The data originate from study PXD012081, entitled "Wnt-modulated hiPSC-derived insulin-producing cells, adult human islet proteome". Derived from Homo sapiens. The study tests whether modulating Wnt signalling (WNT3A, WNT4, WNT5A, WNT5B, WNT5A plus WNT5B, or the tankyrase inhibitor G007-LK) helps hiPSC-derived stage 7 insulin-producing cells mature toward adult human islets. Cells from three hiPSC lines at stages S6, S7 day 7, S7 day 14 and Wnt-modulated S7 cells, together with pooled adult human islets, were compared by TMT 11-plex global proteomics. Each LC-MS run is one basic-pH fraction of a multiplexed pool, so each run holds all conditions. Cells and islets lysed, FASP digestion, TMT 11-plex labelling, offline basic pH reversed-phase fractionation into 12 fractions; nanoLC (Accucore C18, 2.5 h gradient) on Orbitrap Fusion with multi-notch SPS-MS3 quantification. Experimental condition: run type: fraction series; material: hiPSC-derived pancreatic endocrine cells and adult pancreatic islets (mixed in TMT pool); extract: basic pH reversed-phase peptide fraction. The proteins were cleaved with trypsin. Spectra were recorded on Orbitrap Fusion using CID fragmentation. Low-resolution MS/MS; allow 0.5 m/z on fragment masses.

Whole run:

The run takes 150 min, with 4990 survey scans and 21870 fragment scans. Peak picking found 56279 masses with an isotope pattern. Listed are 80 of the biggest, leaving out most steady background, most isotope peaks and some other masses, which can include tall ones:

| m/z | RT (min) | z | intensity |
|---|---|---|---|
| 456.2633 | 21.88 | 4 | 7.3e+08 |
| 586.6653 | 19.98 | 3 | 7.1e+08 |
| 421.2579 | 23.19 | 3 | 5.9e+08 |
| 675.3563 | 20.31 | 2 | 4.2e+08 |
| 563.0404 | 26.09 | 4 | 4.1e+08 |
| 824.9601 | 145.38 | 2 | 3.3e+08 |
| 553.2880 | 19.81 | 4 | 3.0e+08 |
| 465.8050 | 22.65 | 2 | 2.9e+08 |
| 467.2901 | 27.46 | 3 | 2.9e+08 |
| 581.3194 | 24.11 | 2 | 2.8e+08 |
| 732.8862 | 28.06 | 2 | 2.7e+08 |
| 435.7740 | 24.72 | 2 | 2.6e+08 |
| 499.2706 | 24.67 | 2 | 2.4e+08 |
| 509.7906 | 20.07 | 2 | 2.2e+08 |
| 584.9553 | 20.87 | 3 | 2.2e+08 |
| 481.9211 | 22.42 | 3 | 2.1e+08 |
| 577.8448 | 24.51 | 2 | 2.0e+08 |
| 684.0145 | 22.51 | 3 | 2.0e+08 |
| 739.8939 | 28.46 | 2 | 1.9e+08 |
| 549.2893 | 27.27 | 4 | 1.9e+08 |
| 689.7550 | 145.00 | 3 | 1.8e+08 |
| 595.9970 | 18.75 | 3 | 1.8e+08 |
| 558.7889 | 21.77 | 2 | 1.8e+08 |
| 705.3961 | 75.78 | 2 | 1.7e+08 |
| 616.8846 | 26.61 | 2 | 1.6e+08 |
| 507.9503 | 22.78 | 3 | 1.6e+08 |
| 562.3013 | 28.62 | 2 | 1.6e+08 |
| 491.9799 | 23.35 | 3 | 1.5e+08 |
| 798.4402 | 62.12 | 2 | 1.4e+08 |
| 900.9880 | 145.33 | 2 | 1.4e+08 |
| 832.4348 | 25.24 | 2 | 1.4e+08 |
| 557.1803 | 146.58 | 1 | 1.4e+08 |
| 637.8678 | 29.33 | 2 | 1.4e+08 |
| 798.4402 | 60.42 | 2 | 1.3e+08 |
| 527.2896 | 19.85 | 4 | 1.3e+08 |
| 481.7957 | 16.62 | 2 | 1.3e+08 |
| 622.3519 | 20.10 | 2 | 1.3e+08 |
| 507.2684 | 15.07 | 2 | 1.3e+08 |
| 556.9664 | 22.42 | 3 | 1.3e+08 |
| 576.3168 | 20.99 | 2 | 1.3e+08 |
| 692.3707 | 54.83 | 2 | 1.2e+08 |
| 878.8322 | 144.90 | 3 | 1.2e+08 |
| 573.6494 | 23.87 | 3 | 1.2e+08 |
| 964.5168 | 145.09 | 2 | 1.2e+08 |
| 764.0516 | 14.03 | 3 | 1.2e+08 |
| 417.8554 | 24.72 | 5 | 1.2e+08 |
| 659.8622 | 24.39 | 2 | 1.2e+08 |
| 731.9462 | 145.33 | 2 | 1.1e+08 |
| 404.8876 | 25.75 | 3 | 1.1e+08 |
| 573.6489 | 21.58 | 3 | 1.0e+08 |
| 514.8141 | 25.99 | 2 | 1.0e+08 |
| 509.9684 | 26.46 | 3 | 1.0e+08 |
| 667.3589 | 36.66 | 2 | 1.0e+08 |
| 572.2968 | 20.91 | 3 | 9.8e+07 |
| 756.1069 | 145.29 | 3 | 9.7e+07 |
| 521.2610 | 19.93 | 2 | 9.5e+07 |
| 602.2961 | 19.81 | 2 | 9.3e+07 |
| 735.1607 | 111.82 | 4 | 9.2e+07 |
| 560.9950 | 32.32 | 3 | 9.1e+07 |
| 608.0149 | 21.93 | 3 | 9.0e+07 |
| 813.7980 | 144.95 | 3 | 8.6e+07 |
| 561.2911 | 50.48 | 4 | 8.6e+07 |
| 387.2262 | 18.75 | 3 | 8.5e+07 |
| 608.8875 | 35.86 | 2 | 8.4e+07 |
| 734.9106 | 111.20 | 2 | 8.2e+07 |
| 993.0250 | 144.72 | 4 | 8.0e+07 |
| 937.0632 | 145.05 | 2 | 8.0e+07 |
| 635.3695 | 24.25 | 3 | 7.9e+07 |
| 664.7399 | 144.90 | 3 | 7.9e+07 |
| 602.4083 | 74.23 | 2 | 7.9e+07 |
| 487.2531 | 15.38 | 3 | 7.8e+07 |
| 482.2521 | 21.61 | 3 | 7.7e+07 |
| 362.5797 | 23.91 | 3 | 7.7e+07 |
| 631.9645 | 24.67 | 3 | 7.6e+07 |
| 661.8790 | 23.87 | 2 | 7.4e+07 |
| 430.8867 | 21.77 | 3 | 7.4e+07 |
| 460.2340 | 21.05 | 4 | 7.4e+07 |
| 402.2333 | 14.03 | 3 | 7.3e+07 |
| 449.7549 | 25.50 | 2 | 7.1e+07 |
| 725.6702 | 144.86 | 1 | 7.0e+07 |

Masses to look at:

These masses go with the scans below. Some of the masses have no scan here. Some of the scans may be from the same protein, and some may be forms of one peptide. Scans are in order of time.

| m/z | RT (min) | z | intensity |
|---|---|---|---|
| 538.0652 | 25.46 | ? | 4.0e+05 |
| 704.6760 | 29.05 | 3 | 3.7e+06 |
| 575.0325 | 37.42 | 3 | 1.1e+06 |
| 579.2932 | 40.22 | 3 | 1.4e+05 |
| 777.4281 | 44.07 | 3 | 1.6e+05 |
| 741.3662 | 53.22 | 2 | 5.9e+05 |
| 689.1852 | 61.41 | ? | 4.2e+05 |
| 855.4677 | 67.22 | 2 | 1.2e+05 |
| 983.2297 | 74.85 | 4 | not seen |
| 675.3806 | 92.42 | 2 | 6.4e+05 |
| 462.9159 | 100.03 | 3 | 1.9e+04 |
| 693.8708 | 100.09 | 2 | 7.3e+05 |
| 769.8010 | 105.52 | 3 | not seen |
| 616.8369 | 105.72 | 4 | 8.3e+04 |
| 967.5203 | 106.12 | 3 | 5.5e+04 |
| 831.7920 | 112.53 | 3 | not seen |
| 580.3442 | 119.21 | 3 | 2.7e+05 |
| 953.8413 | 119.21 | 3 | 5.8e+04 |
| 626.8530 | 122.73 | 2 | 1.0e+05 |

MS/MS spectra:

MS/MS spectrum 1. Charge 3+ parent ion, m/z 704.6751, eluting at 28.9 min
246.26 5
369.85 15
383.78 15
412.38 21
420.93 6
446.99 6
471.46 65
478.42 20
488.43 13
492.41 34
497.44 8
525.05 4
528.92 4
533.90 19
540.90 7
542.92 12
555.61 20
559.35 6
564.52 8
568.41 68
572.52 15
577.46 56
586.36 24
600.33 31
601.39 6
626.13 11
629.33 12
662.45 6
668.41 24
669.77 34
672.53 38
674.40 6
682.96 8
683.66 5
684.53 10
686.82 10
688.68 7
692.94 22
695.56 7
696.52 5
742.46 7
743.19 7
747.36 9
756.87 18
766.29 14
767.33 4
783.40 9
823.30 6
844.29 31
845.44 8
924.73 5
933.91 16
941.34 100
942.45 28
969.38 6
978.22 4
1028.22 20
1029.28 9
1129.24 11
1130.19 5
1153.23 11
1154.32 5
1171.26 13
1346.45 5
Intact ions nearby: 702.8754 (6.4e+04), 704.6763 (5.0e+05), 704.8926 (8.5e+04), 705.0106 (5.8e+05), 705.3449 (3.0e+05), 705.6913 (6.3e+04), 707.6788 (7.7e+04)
Fragment ions: y8 (941.34) | y8²⁺ (471.46) | b10-H2O²⁺ (577.46) | b8²⁺ (492.41) | y7 (844.29) | y5 (600.33) | y8 M+1 (942.45) | b10²⁺ (586.36) | b7²⁺ (412.38) | y9 (1028.22) | b9-H2O²⁺ (533.90) | b13²⁺ (756.87) | b16²⁺ (933.91) | b6²⁺ (383.78) | b6 (766.29) | b10 (1171.26) | b5 (629.33) | b9²⁺ (542.92) | y10 (1129.24) | y6 (747.36) | y9 M+1 (1029.28) | y7 M+1 (845.44) | y13²⁺ (742.46) | y5 M+1 (601.39) | b17²⁺ (969.38) | b7 (823.30) | y12 (1346.45) | y10 M+1 (1130.19) | b6 M+1 (767.33)
Top candidate: [+229.1629]-EVGGGHGC[+57.0215]TSPPFPQEAR (0.99)

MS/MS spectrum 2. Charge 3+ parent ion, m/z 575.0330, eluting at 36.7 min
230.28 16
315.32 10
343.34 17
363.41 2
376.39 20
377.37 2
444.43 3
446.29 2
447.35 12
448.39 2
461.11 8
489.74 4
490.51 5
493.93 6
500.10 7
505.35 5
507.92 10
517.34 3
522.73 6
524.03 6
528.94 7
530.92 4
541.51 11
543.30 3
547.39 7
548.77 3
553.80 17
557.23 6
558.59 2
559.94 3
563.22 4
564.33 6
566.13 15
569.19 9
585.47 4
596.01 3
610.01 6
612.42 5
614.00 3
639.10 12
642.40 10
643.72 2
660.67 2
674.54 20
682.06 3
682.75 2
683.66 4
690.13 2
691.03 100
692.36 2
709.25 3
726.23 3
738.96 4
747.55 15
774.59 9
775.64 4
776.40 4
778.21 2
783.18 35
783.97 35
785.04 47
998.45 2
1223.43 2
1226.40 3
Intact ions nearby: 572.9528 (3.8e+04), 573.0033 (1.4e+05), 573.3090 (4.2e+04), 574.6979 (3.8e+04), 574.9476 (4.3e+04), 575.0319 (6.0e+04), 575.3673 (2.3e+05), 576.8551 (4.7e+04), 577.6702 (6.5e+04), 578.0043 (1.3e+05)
Fragment ions: none
Top candidate: unassigned

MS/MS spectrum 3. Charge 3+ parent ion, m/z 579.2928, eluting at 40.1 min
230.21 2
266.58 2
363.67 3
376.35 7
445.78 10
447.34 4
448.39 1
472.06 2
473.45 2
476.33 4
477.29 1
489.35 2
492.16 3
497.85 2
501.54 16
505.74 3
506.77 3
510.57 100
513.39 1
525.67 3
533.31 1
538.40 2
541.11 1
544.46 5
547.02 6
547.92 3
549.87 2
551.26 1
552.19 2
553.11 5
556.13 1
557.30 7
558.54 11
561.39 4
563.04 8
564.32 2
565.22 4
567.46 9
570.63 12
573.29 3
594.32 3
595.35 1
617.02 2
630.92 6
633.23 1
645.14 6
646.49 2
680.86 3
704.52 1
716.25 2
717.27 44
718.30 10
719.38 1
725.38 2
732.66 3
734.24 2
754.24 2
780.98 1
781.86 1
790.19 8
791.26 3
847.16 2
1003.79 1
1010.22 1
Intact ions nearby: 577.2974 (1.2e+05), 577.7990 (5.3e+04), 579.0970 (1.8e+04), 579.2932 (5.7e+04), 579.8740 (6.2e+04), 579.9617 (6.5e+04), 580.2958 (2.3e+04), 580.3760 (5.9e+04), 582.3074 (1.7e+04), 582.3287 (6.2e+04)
Fragment ions: y8²⁺ (510.57) | b4 (717.27) | y8-H2O²⁺ or b6²⁺ (501.54) | y7²⁺ (445.78) | b4 M+1 (718.30) | y9²⁺ (567.46) | b8²⁺ (630.92) | y4 (476.33) | b2 (489.35) | y4 M+1 (477.29)
Top candidate: [+229.1629]-MQIDEREEFGPR (0.99)

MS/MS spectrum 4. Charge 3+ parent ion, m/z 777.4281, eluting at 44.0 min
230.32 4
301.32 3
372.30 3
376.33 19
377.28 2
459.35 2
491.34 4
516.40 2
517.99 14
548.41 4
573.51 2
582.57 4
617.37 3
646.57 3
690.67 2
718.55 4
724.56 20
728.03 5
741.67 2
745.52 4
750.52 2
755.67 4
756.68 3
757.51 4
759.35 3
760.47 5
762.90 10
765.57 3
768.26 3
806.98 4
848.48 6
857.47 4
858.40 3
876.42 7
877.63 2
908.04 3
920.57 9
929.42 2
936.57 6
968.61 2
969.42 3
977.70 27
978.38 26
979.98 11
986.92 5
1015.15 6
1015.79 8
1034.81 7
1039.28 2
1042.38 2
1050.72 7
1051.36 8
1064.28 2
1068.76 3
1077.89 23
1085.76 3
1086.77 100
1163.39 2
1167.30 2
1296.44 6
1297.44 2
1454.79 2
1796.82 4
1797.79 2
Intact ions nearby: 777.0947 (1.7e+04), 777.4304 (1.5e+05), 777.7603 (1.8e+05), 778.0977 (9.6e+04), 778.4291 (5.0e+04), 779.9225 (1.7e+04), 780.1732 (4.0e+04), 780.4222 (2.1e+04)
Fragment ions: b14²⁺ (977.70) | y1 (376.33) | y4²⁺ (517.99) | y13²⁺ (979.98) | b13²⁺ (920.57) | y14²⁺ (1015.79) | y4 (1034.81) | b8 (876.42) | y12²⁺ (936.57) | y7²⁺ (728.03) | y2 (491.34) | y9²⁺ (806.98) | b6 (718.55) | y5²⁺ (582.57) | b7-H2O (757.51) | y10²⁺ (857.47) | y6²⁺ (646.57) | y11²⁺ (908.04) | b2 (372.30) | b1 (301.32) | b5 (617.37) | y1 M+1 (377.28) | b3 (459.35) | y7 (1454.79) | b4 (516.40)
Top candidate: [+229.1629]-AASGTTGTYQEWK[+229.1629]DK[+229.1629] (0.99)

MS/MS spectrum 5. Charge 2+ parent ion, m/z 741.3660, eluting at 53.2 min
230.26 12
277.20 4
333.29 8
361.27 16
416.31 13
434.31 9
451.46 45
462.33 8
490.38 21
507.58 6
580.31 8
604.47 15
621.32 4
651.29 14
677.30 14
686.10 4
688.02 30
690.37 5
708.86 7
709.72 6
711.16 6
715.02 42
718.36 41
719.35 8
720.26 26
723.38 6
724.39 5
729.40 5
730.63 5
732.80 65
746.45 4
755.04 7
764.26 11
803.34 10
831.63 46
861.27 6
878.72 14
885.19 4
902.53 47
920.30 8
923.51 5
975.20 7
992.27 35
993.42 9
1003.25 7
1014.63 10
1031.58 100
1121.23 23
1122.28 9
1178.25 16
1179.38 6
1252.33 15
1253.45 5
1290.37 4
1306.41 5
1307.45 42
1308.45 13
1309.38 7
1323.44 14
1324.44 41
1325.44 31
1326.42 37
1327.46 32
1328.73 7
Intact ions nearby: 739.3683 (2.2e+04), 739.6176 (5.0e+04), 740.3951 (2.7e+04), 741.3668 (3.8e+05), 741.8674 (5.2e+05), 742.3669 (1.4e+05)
Fragment ions: b7 (1031.58) | precursor-H2O²⁺ (732.80) | b6 (902.53) | b5 (831.63) | y3 (451.46) | b9 (1307.45) | b4 (718.36) | y8 (992.27) | b2 (490.38) | b1 (361.27) | b3 (604.47) | y5 (651.29) | y7 (878.72) | b9 M+1 (1308.45) | y6 (764.26) | b7-NH3 (1014.63) | y3-NH3 (434.31) | y8 M+1 (993.42) | b4 M+1 (719.35) | a1 (333.29) | a2 (462.33) | y4 (580.31) | a4 (690.37) | y6-H2O (746.45)
Top candidate: [+229.1629]-MENNLAEFER (0.99)

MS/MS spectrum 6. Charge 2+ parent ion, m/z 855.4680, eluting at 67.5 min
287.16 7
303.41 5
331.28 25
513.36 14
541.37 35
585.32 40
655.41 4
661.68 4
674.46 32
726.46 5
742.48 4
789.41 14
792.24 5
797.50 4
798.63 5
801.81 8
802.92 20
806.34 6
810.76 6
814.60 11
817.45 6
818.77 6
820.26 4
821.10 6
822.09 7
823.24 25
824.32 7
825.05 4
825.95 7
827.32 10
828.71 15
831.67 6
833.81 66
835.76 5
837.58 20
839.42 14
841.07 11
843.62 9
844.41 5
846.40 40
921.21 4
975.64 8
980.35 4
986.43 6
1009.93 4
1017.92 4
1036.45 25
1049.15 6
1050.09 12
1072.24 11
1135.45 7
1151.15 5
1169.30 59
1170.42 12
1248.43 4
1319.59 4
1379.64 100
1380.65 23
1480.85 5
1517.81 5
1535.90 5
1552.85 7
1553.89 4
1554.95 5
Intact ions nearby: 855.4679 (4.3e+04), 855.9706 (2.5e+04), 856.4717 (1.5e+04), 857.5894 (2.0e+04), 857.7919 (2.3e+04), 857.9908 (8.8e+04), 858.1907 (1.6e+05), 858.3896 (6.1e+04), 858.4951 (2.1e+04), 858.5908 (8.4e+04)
Fragment ions: y13 (1379.64) | y11 (1169.30) | y11²⁺ (585.32) | precursor-H2O²⁺ (846.40) | b3 (541.37) | y6 (674.46) | b1 (331.28) | b8 (1036.45) | y13 M+1 (1380.65) | a3 (513.36) | y7 (789.41) | y11 M+1 (1170.42) | y10 (1072.24) | y9 (975.64) | y2-NH3 (287.16) | b9 (1135.45) | b13 (1535.90) | a1 (303.41) | b13-H2O (1517.81) | b11 (1319.59)
Top candidate: [+229.1629]-TPLPPGEDVIASER (0.99)

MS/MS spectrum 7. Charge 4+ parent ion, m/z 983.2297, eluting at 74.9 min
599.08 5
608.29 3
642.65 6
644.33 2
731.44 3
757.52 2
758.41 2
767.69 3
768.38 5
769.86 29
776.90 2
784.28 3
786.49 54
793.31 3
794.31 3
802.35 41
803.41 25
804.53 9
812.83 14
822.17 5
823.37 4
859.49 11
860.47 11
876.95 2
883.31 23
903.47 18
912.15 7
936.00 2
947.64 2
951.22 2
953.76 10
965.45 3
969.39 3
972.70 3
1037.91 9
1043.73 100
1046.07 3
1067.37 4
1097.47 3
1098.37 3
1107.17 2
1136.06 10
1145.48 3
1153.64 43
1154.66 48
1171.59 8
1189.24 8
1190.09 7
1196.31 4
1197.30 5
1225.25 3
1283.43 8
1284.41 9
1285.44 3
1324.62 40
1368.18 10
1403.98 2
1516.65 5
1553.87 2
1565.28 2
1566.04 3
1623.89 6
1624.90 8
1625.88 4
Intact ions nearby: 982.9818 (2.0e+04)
Fragment ions: y23²⁺ (1153.64) | b7 (802.35) | y23³⁺ (769.86) | b7 M+1 (803.41) | y17²⁺ (859.49) | y19²⁺ (953.76) | y24²⁺ (1189.24) | b16 (1623.89) | b6 (731.44) | y6 (608.29) | b5 (644.33)
Top candidate: [+229.1629]-AGQGTSAPPEASPTAAPESSTSFPPAPTSGMSHPPPAAR isolated at M+1 (0.30)

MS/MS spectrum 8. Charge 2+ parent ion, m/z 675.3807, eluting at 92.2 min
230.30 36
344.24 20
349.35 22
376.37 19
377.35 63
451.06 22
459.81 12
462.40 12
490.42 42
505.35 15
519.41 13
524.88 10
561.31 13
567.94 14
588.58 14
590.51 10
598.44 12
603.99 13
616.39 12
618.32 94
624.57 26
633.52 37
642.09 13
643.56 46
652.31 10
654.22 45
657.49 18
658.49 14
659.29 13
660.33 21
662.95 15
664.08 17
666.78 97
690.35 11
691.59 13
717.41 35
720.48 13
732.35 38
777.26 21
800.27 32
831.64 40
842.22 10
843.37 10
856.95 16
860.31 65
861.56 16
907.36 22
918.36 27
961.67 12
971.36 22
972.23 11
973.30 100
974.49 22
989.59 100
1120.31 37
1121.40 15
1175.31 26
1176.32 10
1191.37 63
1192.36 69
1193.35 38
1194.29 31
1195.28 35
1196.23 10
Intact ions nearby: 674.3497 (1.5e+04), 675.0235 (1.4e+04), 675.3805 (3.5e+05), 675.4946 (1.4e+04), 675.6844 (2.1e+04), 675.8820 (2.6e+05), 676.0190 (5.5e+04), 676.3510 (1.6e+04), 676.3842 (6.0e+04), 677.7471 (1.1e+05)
Fragment ions: y8 (973.30) | b7 (989.59) | precursor-H2O²⁺ (666.78) | b3 (618.32) | y7 (860.31) | b1 (377.35) | b2 (490.42) | b5 (831.64) | y6 (732.35) | y5 (633.52) | b4 (717.41) | b6 (918.36) | y8 M+1 (974.49) | a1 (349.35) | y4 (519.41) | a2 (462.40) | y7-NH3 (843.37) | a3 (590.51)
Top candidate: [+229.1629]-FLQVNSAWR (0.99)

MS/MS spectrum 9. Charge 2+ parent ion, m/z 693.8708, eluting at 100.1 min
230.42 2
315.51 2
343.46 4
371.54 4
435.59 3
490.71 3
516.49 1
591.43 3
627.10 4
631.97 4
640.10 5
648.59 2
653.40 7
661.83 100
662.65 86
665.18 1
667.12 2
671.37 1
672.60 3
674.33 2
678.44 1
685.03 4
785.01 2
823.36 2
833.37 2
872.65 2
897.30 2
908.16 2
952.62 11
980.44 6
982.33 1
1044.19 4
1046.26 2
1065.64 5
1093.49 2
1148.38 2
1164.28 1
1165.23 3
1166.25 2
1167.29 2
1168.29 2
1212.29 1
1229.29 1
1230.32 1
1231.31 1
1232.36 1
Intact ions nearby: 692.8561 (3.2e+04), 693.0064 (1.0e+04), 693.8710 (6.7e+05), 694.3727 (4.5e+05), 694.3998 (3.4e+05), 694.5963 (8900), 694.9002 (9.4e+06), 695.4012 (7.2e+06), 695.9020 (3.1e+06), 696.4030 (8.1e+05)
Fragment ions: b6 (952.62) | b7 (1065.64) | b1 (343.46) | precursor-H2O²⁺ (685.03) | b3 (591.43) | b5 (823.36) | y7 (897.30)
Top candidate: [+229.1629]-LFTTMELM[+15.9949]R (0.90)

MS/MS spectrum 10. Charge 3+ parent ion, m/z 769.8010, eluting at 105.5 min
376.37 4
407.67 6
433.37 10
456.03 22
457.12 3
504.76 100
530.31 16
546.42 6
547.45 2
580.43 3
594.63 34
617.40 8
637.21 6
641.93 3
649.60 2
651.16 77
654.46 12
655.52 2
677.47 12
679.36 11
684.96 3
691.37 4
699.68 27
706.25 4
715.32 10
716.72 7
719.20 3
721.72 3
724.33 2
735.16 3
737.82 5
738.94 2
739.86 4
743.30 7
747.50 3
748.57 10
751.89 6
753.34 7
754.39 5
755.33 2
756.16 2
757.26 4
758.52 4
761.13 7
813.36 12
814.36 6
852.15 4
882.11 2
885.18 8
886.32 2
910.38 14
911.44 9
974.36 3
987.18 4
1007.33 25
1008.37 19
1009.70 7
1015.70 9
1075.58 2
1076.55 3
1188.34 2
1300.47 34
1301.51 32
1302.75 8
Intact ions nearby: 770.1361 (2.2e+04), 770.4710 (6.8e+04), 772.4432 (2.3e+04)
Fragment ions: y8²⁺ (504.76) | b7²⁺ (651.16) | b6²⁺ (594.63) | b7 (1300.47) | b7 M+1 (1301.51) | b8²⁺ (699.68) | y8 (1007.33) | y7²⁺ (456.03) | y8 M+1 (1008.37) | y7 (910.38) | y6 (813.36) | y2 (433.37) | y7 M+1 (911.44) | y4 (617.40)
Top candidate: [+229.1629]-K[+229.1629]INEDEIPPPVALGK[+229.1629] (0.99)

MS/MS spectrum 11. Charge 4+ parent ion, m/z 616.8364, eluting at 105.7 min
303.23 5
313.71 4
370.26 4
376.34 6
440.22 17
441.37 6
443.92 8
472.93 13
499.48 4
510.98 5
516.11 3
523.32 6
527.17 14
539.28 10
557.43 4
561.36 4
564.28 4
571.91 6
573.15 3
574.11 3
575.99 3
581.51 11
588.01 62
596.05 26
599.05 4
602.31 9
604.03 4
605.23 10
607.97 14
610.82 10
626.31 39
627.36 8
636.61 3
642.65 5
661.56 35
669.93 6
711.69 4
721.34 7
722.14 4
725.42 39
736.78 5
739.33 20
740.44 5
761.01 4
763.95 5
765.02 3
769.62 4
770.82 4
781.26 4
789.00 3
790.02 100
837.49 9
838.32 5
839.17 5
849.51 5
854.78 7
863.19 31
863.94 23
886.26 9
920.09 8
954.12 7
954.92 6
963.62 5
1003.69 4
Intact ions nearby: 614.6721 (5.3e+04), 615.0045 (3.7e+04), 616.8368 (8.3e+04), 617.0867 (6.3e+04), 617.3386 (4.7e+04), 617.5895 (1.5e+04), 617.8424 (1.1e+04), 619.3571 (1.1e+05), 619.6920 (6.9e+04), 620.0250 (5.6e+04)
Fragment ions: b9²⁺ (790.02) | b6²⁺ (588.01) | y5 (626.31) | b8²⁺ (725.42) | b7²⁺ (661.56) | b10²⁺ (863.19) | y6 (739.33) | y3 (440.22) | b4²⁺ (472.93) | y4 (539.28) | y7²⁺ (443.92) | b11²⁺ (920.09) | y5 M+1 (627.36) | y3 M+1 (441.37) | y2 (303.23) | y6 M+1 (740.44) | b12²⁺ (963.62) | y12²⁺ (761.01)
Top candidate: [+229.1629]-LK[+229.1629]EDTEFQEFLSVHQR (0.99)

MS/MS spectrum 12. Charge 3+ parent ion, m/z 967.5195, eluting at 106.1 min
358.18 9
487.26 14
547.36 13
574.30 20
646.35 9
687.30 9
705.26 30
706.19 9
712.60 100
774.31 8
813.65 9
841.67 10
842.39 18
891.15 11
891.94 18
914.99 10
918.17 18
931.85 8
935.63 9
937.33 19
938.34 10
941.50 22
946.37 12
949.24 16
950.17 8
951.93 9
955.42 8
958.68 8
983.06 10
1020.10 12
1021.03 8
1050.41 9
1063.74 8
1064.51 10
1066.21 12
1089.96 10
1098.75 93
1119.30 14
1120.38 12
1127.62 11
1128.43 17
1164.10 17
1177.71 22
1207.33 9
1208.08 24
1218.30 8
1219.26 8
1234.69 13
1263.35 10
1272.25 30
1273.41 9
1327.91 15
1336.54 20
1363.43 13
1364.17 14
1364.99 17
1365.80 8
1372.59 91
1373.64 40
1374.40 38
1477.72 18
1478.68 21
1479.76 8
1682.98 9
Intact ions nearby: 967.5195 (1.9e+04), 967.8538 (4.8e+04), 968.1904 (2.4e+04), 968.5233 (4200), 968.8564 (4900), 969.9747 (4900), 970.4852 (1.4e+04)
Fragment ions: y8²⁺ (712.60) | y16²⁺ (1098.75) | b4 (705.26) | y19²⁺ (1272.25) | y18²⁺ (1208.08) | y13²⁺ (941.50) | b17²⁺ (1177.71) | b3 (574.30) | y12²⁺ (891.94) | b13²⁺ (918.17) | b12 (1477.72) | b16²⁺ (1128.43) | y17²⁺ (1164.10) | b2 (487.26) | b18²⁺ (1234.69) | y3 (547.36) | b19²⁺ or y19-H2O²⁺ (1263.35) | b15²⁺ (1064.51) | y4 (646.35) | y11 (1682.98) | y10²⁺ (813.65) | y15²⁺ (1050.41) | b1 (358.18) | b4 M+1 (706.19) | b4-H2O (687.30) | a5 or y5 (774.31) | y13-H2O²⁺ (931.85)
Top candidate: [+229.1629]-QESMPFAVVGSDK[+229.1629]EYQVNGK[+229.1629] (0.99)

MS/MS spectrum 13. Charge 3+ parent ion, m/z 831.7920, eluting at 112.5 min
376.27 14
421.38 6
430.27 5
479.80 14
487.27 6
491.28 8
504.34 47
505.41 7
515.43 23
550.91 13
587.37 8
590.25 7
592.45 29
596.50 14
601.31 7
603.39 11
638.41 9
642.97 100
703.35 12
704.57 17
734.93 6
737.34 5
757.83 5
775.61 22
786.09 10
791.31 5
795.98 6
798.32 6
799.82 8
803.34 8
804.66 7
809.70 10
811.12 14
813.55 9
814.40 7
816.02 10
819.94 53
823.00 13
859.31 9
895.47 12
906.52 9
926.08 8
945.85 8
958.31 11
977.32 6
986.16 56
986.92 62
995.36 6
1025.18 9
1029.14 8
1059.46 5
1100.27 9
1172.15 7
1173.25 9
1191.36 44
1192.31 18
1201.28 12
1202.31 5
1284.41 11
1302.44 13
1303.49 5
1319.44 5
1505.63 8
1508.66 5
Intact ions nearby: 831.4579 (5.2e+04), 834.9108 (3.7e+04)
Fragment ions: b12-H2O²⁺ (642.97) | b19-H2O²⁺ (986.92) | y2 (504.34) | y9 (1191.36) | b11-H2O²⁺ (592.45) | b9²⁺ (515.43) | y5 (775.61) | y9 M+1 (1192.31) | y4 (704.57) | b8²⁺ (479.80) | y9²⁺ (596.50) | y1 (376.27) | b10²⁺ (550.91) | b17²⁺ (895.47) | b8 (958.31) | y3 (603.39) | b7 (859.31) | y6 (906.52) | b11²⁺ (601.31) | y2 M+1 (505.41) | b20²⁺ (1059.46)
Top candidate: [+229.1629]-VASVDSAVAATTPTSMATVQK[+229.1629] (0.99)

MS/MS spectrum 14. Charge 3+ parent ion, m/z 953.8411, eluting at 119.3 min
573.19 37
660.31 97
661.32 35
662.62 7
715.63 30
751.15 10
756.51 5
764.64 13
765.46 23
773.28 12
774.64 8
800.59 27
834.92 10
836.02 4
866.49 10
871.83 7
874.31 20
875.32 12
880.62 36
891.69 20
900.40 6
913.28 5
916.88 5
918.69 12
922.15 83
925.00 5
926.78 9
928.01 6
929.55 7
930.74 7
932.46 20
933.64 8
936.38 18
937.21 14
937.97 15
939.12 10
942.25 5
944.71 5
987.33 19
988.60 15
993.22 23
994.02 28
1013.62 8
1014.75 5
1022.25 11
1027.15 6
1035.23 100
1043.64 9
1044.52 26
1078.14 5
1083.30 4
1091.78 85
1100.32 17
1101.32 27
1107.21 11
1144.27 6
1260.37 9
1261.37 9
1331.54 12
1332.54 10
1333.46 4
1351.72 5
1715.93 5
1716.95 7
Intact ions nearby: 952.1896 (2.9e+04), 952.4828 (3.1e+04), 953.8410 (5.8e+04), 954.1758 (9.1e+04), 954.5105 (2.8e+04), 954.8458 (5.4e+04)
Fragment ions: b15-H2O²⁺ (1035.23) | y5 (660.31) | b6²⁺ (573.19) | b12²⁺ (880.62) | y5 M+1 (661.32) | y12²⁺ or b9²⁺ (715.63) | b14²⁺ (994.02) | b11²⁺ (800.59) | b15²⁺ (1044.52) | b4 (932.46) | y7 (874.31) | y8 (987.33) | y9 or b16²⁺ (1100.32) | y6 (773.28) | y11 (1331.54) | y7 M+1 (875.32) | y11 M+1 (1332.54) | y10 (1260.37) | b4 M+1 (933.64) | y15 (1715.93)
Top candidate: [+229.1629]-EK[+229.1629]ESPDGNNVAC[+57.0215]ILTLPPYQR (0.99)

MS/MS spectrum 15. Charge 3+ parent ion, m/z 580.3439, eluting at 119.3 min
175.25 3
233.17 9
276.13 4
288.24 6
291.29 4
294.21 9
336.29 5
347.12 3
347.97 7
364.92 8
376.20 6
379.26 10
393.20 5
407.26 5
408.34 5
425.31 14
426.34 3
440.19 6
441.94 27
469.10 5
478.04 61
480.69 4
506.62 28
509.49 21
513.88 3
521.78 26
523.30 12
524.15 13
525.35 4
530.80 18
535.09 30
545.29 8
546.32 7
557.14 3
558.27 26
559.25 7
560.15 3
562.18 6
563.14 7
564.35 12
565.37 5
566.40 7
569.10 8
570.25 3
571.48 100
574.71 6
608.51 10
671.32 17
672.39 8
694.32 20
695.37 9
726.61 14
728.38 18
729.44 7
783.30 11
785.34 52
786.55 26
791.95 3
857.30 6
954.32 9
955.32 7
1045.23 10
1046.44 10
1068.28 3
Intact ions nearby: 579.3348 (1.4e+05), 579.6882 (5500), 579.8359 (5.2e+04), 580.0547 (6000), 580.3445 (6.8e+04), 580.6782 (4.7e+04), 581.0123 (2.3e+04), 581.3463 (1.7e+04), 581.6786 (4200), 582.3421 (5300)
Fragment ions: y8²⁺ (478.04) | b7 (785.34) | y10²⁺ (535.09) | y9²⁺ (506.62) | b8²⁺ (441.94) | b4 (558.27) | y6 (694.32) | b6 (728.38) | b5 (671.32) | b13²⁺ (726.61) | y3 (425.31) | y4 (524.15) | b9²⁺ (523.30) | b14²⁺ (783.30) | b11²⁺ (608.51) | y6 M+1 (695.37) | y8 (954.32) | b5 M+1 (672.39) | b4 M+1 (559.25) | b6 M+1 (729.44) | y7 (857.30) | y2 (288.24) | b7²⁺ (393.20) | y3 M+1 (426.34)
Top candidate: [+229.1629]-LGSALGGPYLGVHLR (0.99)

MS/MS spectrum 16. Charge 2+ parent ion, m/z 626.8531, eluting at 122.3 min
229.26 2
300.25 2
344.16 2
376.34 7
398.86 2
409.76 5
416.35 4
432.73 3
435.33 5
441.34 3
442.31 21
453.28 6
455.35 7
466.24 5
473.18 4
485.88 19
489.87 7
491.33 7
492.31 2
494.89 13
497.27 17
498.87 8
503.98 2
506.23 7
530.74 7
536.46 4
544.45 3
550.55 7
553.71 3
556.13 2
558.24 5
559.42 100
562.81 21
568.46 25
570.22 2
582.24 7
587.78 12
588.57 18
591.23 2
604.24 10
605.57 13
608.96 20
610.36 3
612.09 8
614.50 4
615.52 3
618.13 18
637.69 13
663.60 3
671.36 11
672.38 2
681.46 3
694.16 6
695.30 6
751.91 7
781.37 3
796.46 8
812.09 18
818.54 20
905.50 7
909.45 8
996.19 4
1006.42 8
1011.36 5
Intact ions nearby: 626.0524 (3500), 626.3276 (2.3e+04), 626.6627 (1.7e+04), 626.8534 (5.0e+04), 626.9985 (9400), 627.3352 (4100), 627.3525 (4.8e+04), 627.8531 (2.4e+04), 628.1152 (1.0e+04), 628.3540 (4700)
Fragment ions: b5 (818.54) | precursor-H2O²⁺ (618.13) | b4 (671.36) | b7 (1006.42) | b6 (905.50) | y5 (582.24) | y6 (695.30) | b3 (558.24) | b4 M+1 (672.38)
Top candidate: [+229.1629]-QSILFSTEV (0.90)

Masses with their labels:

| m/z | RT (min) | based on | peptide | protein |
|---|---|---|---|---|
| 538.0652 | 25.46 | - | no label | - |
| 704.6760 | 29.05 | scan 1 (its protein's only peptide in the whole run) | [+229.1629]-EVGGGHGC[+57.0215]TSPPFPQEAR | LIN28B (rests on one peptide) |
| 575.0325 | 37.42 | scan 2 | no label | - |
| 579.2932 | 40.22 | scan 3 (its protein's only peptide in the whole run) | [+229.1629]-MQIDEREEFGPR | GPATCH1 (rests on one peptide) |
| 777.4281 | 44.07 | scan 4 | [+229.1629]-AASGTTGTYQEWK[+229.1629]DK[+229.1629] | APOB |
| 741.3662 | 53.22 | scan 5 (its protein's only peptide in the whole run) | [+229.1629]-MENNLAEFER | HAUS8 (rests on one peptide) |
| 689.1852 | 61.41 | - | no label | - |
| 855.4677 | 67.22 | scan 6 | [+229.1629]-TPLPPGEDVIASER | TRAPPC11 |
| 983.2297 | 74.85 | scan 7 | [+229.1629]-AGQGTSAPPEASPTAAPESSTSFPPAPTSGMSHPPPAAR isolated at M+1 (only a guess) | RAD23A, if the peptide is right |
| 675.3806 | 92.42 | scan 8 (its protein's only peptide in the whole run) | [+229.1629]-FLQVNSAWR | ALG12 (rests on one peptide) |
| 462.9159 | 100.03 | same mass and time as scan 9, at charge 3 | [+229.1629]-LFTTMELM[+15.9949]R | PSMD12 |
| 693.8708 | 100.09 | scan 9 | [+229.1629]-LFTTMELM[+15.9949]R | PSMD12 |
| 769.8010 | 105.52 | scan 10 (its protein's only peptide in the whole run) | [+229.1629]-K[+229.1629]INEDEIPPPVALGK[+229.1629] | CC2D1B (rests on one peptide) |
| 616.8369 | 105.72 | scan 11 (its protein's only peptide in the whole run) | [+229.1629]-LK[+229.1629]EDTEFQEFLSVHQR | RBM19 (rests on one peptide) |
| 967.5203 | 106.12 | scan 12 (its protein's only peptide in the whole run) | [+229.1629]-QESMPFAVVGSDK[+229.1629]EYQVNGK[+229.1629] | SEPTIN3 (rests on one peptide) |
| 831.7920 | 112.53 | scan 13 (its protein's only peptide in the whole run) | [+229.1629]-VASVDSAVAATTPTSMATVQK[+229.1629] | CUSTOS (rests on one peptide) |
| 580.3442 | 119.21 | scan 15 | [+229.1629]-LGSALGGPYLGVHLR | POFUT2 |
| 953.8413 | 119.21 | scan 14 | [+229.1629]-EK[+229.1629]ESPDGNNVAC[+57.0215]ILTLPPYQR | KAT8 |
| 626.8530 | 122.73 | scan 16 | [+229.1629]-QSILFSTEV | BCR |